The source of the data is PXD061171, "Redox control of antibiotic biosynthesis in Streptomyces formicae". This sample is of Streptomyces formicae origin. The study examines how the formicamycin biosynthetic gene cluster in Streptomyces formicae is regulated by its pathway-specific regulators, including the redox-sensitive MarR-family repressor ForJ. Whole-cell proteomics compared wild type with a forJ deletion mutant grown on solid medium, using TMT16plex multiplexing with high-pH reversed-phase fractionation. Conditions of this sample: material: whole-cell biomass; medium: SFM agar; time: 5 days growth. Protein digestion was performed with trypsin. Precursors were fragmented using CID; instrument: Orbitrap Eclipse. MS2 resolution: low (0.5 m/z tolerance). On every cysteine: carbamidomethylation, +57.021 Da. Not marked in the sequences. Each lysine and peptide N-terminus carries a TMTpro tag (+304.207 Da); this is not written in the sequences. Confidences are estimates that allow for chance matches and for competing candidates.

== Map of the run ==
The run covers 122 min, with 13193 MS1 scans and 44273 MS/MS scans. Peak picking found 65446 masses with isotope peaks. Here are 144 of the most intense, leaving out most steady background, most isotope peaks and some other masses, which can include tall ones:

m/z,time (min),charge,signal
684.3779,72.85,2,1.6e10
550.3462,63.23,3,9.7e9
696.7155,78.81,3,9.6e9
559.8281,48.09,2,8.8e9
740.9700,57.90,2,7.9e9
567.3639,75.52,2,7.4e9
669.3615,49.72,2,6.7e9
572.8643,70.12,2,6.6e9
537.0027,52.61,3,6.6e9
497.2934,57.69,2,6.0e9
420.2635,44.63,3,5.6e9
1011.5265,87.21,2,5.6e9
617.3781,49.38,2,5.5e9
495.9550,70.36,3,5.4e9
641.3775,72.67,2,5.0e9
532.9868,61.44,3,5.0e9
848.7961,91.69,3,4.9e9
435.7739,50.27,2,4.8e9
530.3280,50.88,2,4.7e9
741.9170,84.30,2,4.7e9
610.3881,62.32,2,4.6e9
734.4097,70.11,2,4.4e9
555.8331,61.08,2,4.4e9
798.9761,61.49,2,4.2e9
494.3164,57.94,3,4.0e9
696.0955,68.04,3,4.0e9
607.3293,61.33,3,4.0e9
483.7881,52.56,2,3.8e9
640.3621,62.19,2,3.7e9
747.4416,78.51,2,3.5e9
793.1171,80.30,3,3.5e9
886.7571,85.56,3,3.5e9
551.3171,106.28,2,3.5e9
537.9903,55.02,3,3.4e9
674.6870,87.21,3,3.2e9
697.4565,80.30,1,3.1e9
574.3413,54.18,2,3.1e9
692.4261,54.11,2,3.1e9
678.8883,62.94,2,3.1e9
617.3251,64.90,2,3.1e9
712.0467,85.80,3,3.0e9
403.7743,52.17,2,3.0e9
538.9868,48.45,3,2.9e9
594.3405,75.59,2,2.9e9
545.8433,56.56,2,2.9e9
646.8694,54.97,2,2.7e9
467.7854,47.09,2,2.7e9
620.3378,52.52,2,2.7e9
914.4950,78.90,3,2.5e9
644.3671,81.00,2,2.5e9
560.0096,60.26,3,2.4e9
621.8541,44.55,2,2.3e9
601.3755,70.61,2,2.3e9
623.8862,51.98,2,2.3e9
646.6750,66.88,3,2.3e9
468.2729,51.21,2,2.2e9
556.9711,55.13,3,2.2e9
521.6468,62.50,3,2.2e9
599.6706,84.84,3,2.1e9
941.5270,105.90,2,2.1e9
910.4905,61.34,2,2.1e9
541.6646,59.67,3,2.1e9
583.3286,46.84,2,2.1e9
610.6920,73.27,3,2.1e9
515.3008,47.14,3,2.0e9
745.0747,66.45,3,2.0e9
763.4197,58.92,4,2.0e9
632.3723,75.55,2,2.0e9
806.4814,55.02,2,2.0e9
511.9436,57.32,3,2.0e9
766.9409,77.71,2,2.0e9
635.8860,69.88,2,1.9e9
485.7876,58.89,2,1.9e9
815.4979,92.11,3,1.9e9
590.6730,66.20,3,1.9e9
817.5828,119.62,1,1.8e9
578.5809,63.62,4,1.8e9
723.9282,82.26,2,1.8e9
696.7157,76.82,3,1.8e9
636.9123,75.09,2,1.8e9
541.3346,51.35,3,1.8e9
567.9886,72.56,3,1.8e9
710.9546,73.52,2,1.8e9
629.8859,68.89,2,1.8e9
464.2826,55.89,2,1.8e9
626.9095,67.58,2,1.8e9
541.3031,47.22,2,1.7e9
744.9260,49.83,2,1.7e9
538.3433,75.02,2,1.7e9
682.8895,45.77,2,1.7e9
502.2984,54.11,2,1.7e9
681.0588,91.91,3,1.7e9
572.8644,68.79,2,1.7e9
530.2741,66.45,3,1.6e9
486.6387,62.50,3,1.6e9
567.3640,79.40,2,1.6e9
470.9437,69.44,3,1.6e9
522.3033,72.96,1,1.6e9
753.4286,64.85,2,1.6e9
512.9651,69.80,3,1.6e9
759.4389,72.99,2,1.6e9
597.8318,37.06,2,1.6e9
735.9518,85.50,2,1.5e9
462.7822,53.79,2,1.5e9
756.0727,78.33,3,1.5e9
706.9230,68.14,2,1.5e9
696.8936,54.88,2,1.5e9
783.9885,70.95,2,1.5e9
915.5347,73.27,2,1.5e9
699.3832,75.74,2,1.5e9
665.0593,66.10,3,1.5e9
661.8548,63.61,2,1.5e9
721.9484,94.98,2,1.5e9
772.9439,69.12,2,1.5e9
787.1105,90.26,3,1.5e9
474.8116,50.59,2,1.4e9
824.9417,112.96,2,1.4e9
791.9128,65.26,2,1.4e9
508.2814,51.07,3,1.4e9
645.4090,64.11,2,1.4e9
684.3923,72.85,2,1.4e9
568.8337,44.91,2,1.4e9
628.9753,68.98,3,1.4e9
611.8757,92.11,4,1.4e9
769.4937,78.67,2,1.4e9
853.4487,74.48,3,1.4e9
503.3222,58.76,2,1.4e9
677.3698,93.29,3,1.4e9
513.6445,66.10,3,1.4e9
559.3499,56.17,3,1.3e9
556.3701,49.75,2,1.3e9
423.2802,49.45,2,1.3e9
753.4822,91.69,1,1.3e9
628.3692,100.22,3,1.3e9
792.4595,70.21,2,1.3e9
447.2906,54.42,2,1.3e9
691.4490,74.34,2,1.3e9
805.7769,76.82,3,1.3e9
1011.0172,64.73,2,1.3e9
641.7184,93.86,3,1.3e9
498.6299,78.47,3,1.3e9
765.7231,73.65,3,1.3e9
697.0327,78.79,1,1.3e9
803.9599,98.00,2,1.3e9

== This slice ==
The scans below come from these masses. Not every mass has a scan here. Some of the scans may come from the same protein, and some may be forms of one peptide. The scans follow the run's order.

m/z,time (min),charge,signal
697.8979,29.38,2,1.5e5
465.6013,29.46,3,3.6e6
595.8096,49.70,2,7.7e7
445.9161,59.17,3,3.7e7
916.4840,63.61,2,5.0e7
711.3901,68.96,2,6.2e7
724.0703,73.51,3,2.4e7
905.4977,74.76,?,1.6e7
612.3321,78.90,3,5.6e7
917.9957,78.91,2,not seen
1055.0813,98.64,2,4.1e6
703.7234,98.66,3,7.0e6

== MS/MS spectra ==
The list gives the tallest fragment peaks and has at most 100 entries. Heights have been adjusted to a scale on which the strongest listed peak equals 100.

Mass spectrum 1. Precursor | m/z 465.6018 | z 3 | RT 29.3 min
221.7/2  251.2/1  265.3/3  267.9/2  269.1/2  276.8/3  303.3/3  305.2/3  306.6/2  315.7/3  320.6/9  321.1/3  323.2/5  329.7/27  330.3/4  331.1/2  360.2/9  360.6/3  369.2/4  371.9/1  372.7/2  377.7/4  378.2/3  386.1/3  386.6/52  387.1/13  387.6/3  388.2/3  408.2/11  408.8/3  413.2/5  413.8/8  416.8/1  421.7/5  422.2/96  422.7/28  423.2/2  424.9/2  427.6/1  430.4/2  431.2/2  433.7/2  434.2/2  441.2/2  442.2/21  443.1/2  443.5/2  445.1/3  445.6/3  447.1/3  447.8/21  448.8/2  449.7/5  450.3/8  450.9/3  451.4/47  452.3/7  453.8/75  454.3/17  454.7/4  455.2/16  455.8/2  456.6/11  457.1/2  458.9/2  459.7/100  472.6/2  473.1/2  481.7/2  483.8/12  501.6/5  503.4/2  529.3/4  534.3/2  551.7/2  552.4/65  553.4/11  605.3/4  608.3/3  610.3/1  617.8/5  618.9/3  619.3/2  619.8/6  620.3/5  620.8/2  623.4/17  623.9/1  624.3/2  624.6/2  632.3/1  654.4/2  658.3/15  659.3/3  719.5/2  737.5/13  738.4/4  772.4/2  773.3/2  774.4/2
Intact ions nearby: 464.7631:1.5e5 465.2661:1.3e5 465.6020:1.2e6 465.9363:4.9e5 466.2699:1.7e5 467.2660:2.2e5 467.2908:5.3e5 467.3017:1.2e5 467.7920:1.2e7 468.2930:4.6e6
First choice: HSENATK (prob. 0.99)
Source protein: Cystathionine gamma-synthase (KY5_5095, A0A291QF77)
Identified fragments:
ion	m/z
prec-H2O+++	459.7
b5++	422.2
y2	552.4
b4++	386.6
y1	451.4
b3++	329.7
b1	442.2
y3	623.4
b3	658.3
y4	737.5
y2 13C	553.4
y4-H2O++	360.2
y1 13C	452.3
y4++	369.2
b2	529.3
y4 13C	738.4
b3 13C	659.3
b1 13C	443.1
b4	772.4

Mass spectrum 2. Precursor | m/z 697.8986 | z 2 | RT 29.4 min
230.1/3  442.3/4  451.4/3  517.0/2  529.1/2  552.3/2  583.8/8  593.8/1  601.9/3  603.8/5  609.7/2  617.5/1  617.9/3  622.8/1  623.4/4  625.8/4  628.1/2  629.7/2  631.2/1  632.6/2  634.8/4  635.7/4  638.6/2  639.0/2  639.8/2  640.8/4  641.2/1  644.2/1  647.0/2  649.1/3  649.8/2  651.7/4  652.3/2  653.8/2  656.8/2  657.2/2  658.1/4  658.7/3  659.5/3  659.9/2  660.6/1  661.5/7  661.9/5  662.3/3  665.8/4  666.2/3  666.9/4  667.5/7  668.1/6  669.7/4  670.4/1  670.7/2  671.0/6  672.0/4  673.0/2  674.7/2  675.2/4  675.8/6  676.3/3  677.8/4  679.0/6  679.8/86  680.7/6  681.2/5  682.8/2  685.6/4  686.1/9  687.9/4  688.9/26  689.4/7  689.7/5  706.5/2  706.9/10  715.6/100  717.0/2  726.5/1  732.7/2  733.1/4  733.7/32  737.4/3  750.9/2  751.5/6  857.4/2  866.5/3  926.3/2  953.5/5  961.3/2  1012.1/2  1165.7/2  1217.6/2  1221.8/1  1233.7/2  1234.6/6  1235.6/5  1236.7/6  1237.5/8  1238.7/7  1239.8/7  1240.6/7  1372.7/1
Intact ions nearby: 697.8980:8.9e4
The same neutral mass as scan 1, in a different charge state and at about the same time. The peaks in common include that scan's b1, y1, y2, y3 and y4.
First choice: HSENATK (prob. 0.90)
Source protein: Cystathionine gamma-synthase (KY5_5095, A0A291QF77)
Identified fragments:
ion	m/z
prec-H2O++	688.9
y6	953.5
b1	442.3
y3	623.4
y4	737.4
y1	451.4
y5	866.5
y2	552.3

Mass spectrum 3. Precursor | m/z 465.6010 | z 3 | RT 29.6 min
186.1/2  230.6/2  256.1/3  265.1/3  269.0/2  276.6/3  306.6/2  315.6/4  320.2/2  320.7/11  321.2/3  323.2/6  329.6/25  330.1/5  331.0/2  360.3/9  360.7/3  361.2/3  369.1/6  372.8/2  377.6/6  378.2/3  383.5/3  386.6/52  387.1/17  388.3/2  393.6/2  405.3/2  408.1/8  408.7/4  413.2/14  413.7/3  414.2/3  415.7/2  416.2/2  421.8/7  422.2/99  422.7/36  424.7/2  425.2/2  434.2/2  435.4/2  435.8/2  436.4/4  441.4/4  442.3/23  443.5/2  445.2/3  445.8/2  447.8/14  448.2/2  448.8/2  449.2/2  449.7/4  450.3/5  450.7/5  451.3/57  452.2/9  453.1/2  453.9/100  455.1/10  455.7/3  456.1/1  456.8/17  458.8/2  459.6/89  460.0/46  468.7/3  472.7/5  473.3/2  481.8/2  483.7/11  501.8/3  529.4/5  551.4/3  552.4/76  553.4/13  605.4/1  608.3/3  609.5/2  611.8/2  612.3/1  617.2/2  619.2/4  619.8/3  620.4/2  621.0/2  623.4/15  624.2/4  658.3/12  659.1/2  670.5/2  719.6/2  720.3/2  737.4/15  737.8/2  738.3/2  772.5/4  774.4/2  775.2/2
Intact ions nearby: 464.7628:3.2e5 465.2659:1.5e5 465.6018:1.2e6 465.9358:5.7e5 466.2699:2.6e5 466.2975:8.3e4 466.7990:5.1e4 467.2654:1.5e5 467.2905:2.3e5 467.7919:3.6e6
The same neutral mass as scan 2, at another charge and at about the same time. Shared peaks include scan 2's b1, y1, y2, y3 and y4.
First choice: HSENATK (prob. 0.99)
Source protein: Cystathionine gamma-synthase (KY5_5095, A0A291QF77)
Identified fragments:
ion	m/z
b5++	422.2
prec-H2O+++	459.6
y2	552.4
y1	451.3
b4++	386.6
b3++	329.6
b1	442.3
y4	737.4
y3	623.4
b5-H2O++	413.2
y2 13C	553.4
b3	658.3
y4-H2O++	360.3
y1 13C	452.2
b6++	472.7
y3 13C	624.2
b4	772.5
b3 13C	659.1

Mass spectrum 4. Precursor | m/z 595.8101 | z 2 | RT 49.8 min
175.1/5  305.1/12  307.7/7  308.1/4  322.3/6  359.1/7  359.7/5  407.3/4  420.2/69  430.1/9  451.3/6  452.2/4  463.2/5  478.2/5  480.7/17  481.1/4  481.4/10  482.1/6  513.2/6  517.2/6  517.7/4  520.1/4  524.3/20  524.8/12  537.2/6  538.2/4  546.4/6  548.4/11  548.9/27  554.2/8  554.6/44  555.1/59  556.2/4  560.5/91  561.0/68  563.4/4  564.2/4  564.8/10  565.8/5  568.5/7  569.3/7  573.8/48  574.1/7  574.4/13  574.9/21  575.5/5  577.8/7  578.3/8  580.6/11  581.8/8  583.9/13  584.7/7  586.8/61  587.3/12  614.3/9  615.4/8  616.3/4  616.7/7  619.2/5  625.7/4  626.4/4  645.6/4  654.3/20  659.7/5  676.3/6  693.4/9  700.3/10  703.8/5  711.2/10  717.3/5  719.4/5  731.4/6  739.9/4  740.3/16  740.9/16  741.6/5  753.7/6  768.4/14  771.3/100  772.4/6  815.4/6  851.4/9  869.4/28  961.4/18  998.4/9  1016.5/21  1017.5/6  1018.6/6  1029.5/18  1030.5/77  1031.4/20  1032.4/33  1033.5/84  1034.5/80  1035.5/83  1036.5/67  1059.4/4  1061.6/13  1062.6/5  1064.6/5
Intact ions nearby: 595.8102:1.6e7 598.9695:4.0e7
First choice: DAYGGTFR (prob. 0.99)
Source protein: Cystathionine gamma-synthase (KY5_5095, A0A291QF77)
Identified fragments:
ion	m/z
y7	771.3
b1	420.2
prec-H2O++	586.8
b6	869.4
b7	1016.5
b3	654.3
a5	740.3
b5	768.4
y2-NH3	305.1
y6	700.3
b4	711.2
b6-H2O	851.4
b7-H2O	998.4
b7 13C	1017.5
y2	322.3
y5	537.2
y7 13C	772.4
y1	175.1

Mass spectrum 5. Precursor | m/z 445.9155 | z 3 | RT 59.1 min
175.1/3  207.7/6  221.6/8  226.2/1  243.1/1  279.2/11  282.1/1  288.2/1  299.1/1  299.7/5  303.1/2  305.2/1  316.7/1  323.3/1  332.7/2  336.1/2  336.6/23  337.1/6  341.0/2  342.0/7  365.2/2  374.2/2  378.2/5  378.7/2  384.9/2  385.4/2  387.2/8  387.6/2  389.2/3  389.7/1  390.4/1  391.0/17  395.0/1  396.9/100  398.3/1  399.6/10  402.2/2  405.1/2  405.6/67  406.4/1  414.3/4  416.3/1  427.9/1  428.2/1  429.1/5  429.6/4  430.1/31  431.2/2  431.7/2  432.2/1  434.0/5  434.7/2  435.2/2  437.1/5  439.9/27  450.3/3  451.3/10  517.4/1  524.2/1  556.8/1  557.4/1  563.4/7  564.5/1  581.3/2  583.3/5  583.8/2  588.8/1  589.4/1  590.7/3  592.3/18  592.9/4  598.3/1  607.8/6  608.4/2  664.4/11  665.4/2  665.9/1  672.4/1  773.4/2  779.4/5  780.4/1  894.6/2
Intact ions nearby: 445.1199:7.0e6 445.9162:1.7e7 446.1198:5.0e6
First choice: unidentified

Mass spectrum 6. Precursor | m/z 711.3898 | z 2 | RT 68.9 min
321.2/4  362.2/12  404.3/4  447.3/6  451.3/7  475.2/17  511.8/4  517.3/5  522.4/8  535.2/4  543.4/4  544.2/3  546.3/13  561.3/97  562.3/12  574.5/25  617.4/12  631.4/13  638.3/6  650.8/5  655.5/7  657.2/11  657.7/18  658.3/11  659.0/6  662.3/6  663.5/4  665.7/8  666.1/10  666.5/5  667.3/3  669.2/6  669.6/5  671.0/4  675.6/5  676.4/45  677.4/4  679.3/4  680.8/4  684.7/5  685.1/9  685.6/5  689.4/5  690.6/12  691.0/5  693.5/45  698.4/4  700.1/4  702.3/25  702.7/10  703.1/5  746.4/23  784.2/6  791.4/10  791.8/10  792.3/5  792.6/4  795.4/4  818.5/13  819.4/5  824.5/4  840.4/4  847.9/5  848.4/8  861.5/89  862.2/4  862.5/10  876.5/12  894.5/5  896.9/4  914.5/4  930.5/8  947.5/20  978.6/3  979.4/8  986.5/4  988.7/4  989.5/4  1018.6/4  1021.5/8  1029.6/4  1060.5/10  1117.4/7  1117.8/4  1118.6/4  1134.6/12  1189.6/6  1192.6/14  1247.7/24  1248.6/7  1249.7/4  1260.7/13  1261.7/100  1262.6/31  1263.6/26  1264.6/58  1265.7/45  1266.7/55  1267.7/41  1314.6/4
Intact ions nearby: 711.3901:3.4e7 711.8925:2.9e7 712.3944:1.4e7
First choice: GLAAEDCLLR (prob. 0.99)
Source protein: Cystathionine gamma-synthase (KY5_5095, A0A291QF77)
Identified fragments:
ion	m/z
y4	561.3
b6	861.5
y5	676.4
prec-H2O++	702.3
b9	1247.7
b5	746.4
y8	947.5
b2	475.2
b3	546.3
b1	362.2
b4	617.4
b8	1134.6
y7	876.5
y4 13C	562.3
y5-H2O	658.3
y9	1060.5
b7	1021.5
y8-NH3	930.5
b9 13C	1248.6
a2	447.3
y5 13C	677.4
y4-H2O	543.4

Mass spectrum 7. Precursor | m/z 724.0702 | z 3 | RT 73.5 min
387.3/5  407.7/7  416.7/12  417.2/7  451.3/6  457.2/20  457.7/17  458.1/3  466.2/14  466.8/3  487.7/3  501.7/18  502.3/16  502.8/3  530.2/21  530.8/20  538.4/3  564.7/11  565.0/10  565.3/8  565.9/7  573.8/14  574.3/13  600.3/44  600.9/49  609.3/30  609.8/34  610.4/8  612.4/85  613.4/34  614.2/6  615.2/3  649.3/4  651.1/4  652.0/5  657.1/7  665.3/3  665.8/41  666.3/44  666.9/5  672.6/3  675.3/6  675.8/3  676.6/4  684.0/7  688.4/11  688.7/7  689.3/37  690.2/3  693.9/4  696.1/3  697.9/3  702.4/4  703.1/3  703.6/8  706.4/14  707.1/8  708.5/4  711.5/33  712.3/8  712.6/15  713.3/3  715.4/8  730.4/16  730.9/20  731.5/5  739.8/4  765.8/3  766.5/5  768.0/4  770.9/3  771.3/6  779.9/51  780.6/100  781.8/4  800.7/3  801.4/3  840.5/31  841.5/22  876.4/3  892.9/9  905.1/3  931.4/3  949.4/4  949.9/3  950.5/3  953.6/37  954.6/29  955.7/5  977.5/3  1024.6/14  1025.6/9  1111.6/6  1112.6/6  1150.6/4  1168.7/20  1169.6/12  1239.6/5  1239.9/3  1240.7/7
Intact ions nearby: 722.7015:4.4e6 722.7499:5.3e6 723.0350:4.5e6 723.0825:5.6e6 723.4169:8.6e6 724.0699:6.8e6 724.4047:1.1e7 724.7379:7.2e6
First choice: MTHASVAGSALEVPGALVR (prob. 0.99)
Source protein: Cystathionine gamma-synthase (KY5_5095, A0A291QF77)
Identified fragments:
ion	m/z
y6	612.4
b13++	779.9
b10-H2O++	600.3
b11++	666.3
y9	953.6
b10++	609.8
y6 13C	613.4
y7	711.5
y8	840.5
b8++	530.2
y12	1168.7
b12++	730.9
b7++	501.7
y10	1024.6
b6++	466.2
b9++	573.8
b5++	416.7
y12 13C	1169.6
b9-H2O++	565.0
y10 13C	1025.6
b16++	892.9
y11	1111.6
y3	387.3

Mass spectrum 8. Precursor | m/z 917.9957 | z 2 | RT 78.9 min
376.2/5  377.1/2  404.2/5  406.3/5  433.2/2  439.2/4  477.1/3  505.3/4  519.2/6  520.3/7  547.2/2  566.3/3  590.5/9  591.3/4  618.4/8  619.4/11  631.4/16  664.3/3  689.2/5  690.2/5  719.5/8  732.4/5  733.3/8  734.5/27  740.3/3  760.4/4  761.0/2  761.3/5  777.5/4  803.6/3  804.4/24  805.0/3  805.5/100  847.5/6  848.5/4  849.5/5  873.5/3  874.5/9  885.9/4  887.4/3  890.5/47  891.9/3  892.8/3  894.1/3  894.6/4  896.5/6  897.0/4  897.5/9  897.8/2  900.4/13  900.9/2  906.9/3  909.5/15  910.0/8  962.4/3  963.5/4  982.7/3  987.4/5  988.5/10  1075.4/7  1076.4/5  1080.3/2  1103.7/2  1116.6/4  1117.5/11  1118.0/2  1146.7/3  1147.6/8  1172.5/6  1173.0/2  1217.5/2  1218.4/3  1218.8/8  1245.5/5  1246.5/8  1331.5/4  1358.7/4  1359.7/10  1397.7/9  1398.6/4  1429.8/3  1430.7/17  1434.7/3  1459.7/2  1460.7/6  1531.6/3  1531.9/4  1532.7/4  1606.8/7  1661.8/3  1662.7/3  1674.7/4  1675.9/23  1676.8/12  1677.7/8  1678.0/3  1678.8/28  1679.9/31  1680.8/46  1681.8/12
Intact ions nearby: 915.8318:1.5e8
First choice: TALEENLAALEGGSR (prob. 0.90)
Source protein: Cystathionine gamma-synthase (KY5_5095, A0A291QF77)
Identified fragments:
ion	m/z
b3	590.5
y6	618.4
b4	719.5
y4	376.2
y7	689.2
y12	1245.5
y10	987.4
b1	406.3
y5	505.3
b3 13C	591.3
y13	1358.7
y8	760.4
y11	1116.6
y14	1429.8
y9	873.5
b8	1146.7
b11	1459.7

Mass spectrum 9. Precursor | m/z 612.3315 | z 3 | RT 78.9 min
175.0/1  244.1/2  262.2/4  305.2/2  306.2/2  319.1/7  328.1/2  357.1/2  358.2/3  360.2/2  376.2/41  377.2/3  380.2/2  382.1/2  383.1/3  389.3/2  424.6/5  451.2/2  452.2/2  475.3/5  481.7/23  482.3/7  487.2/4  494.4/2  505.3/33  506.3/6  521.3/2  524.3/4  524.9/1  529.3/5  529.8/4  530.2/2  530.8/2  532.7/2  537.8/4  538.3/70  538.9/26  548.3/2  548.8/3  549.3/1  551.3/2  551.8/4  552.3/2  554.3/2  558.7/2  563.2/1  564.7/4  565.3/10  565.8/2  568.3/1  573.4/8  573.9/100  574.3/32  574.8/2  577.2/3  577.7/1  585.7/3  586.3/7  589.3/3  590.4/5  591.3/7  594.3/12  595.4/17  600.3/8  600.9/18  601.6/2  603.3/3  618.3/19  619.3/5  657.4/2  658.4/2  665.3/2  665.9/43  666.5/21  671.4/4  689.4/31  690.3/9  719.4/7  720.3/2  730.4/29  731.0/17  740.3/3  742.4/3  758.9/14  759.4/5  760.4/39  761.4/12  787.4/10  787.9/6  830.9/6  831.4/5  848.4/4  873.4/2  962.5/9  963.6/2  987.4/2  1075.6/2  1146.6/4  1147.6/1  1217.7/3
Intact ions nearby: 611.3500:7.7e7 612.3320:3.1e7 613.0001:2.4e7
Same neutral mass as scan 8, in a different charge state and at about the same time. The peaks in common include that scan's b4, b8, y4, y5, y6, y7, y8 and y9.
First choice: TALEENLAALEGGSR (prob. 0.99)
Source protein: Cystathionine gamma-synthase (KY5_5095, A0A291QF77)
Identified fragments:
ion	m/z
b8++	573.9
b7++	538.3
b10++	665.9
y4	376.2
y8	760.4
y5	505.3
y7	689.4
b11++	730.4
b6++	481.7
y6	618.3
b12++	758.9
y8 13C	761.4
b8-H2O++ or b8-NH3++	565.3
b13++	787.4
b6	962.5
y7 13C	690.3
y6-H2O or b9-H2O++	600.3
y3	319.1
b4	719.4
y5 13C	506.3
b14++	830.9
b3	590.4
b7-H2O++	529.3
y6 13C	619.3
y5-H2O	487.2
b5	848.4
b8	1146.6
y2	262.2
y4 13C	377.2
y4-H2O	358.2
b9	1217.7
y8-H2O	742.4
b7	1075.6
y9	873.4
y10++	494.4
y11++	558.7
b6 13C	963.6
b4 13C	720.3
b8 13C	1147.6

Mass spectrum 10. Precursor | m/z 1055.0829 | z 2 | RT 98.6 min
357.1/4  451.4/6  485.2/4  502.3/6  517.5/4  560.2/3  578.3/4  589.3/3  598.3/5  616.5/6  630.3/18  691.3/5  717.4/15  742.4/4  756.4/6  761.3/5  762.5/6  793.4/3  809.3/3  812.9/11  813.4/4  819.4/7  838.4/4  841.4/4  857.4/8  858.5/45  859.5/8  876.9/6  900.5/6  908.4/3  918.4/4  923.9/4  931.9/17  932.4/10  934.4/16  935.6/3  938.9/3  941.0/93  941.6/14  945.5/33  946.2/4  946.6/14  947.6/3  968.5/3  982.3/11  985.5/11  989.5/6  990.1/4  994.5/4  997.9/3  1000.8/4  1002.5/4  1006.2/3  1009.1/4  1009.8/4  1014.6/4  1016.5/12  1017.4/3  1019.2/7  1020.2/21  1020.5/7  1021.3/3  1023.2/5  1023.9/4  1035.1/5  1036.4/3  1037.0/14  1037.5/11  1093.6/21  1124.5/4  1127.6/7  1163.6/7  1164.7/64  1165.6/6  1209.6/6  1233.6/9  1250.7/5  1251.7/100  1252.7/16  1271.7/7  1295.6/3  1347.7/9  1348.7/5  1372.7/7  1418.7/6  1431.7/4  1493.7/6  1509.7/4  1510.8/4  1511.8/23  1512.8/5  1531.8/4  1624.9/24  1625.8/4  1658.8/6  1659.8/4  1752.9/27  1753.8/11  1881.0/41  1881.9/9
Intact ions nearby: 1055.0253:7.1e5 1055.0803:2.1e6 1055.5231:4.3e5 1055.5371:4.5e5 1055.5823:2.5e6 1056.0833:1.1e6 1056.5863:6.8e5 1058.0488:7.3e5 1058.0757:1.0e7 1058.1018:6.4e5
First choice: LVVDNTFASPYLQQPL (prob. 0.99)
Source protein: Cystathionine gamma-synthase (KY5_5095, A0A291QF77)
Identified fragments:
ion	m/z
b9	1251.7
b8	1164.7
y7	858.5
b14	1881.0
y8	945.5
b13	1752.9
b12	1624.9
b11	1511.8
b7	1093.6
b9 13C	1252.7
b6	946.6
y9	1016.5
b13 13C	1753.8
b9-H2O	1233.6
b14 13C	1881.9
y7 13C	859.5
y10	1163.6
b3	616.5
b8 13C	1165.6
b10	1348.7
b11 13C	1512.8
y6	761.3
y4	485.2
b12 13C	1625.8
b2	517.5
y3	357.1
y7-NH3	841.4
y9 13C	1017.4
b6 13C	947.6

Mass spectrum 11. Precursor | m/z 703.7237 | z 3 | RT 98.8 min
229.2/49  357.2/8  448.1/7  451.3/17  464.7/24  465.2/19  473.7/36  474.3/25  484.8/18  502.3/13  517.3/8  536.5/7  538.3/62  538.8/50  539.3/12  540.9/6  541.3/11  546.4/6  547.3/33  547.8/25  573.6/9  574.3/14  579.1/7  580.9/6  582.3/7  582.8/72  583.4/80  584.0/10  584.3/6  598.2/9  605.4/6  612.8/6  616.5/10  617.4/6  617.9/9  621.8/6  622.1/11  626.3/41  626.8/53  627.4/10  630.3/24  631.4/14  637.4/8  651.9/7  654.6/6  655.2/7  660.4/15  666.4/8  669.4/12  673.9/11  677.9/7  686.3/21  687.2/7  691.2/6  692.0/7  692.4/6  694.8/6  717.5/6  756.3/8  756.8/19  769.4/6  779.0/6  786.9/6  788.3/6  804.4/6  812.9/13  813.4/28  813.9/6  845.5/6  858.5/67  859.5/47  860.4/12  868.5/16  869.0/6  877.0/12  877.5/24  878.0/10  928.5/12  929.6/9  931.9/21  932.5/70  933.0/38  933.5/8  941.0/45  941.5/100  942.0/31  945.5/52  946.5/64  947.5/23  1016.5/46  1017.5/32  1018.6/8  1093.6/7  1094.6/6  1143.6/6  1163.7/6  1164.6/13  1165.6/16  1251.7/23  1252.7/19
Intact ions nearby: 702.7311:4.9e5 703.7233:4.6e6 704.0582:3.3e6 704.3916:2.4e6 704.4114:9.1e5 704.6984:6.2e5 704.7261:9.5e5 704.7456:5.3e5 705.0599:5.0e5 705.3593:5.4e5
Same neutral mass as scan 10, at another charge and at about the same time. The peaks in common include that scan's b7, b8, b9, y3, y7, y8, y9 and y10.
First choice: LVVDNTFASPYLQQPL (prob. 0.99)
Source protein: Cystathionine gamma-synthase (KY5_5095, A0A291QF77)
Identified fragments:
ion	m/z
b14++	941.5
b8++	582.8
y7	858.5
b6	946.5
b9++	626.8
y8	945.5
y2	229.2
y7 13C	859.5
y9	1016.5
y9 13C	1017.5
b12++	813.4
b6 13C	947.5
b9	1251.7
b9 13C	1252.7
b8	1164.6
y8-NH3 or b6-H2O	928.5
b13++	877.0
b3	616.5
y5	598.2
y3	357.2
b2	517.3
b7	1093.6
y10	1163.7
b5	845.5

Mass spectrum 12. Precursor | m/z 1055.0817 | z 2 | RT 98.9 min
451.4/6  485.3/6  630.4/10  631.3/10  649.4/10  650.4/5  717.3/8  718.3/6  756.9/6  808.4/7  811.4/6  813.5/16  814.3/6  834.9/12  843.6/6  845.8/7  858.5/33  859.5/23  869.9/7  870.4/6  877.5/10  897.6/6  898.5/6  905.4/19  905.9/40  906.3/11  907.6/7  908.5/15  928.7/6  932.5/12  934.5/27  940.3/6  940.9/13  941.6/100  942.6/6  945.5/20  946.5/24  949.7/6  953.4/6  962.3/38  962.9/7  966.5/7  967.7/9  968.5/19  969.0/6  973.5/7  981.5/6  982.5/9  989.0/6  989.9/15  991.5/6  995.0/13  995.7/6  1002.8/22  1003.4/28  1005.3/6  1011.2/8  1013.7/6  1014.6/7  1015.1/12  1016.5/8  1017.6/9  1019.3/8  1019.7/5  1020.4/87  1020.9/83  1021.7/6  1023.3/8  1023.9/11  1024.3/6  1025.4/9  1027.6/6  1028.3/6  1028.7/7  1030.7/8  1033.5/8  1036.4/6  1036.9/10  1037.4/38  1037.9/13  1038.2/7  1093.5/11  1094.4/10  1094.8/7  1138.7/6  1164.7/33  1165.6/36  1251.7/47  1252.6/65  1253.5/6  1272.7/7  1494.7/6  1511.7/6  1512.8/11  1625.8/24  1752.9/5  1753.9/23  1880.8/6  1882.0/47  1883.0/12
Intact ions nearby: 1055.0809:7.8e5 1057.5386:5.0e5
The same neutral mass as scan 11, at another charge and at about the same time. Recurring here: that scan's b6, b7, b8, b9, y7, y8 and y9.
First choice: LVVDNTFASPYLQQPL (prob. 0.85)
Source protein: Cystathionine gamma-synthase (KY5_5095, A0A291QF77)
Identified fragments:
ion	m/z
b9	1251.7
y7	858.5
b8	1164.7
b6	946.5
y7 13C	859.5
y8	945.5
b7	1093.5
y9	1016.5
b11-NH3	1494.7
b11	1511.7
y4	485.3
b6-H2O	928.7
b13	1752.9

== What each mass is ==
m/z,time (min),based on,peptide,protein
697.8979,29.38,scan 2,HSENATK,Cystathionine gamma-synthase (A0A291QF77)
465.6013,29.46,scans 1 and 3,HSENATK,Cystathionine gamma-synthase (A0A291QF77)
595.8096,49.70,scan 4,DAYGGTFR,Cystathionine gamma-synthase (A0A291QF77)
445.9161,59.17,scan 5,not assigned,-
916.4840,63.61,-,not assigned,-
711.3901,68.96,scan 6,GLAAEDCLLR,Cystathionine gamma-synthase (A0A291QF77)
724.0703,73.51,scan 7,MTHASVAGSALEVPGALVR,Cystathionine gamma-synthase (A0A291QF77)
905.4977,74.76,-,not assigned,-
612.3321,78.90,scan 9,TALEENLAALEGGSR,Cystathionine gamma-synthase (A0A291QF77)
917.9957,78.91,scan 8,TALEENLAALEGGSR,Cystathionine gamma-synthase (A0A291QF77)
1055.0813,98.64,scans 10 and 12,LVVDNTFASPYLQQPL,Cystathionine gamma-synthase (A0A291QF77)
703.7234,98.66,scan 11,LVVDNTFASPYLQQPL,Cystathionine gamma-synthase (A0A291QF77)

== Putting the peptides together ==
- Scans 1, 2, 3, 4, 6, 7, 8, 9, 10, 11 and 12: 6 peptides of Cystathionine gamma-synthase (KY5_5095, A0A291QF77). These scans cover residues 61-75, 82-91, 105-112, 176-191, 261-267 and 346-364 of its 384 residues.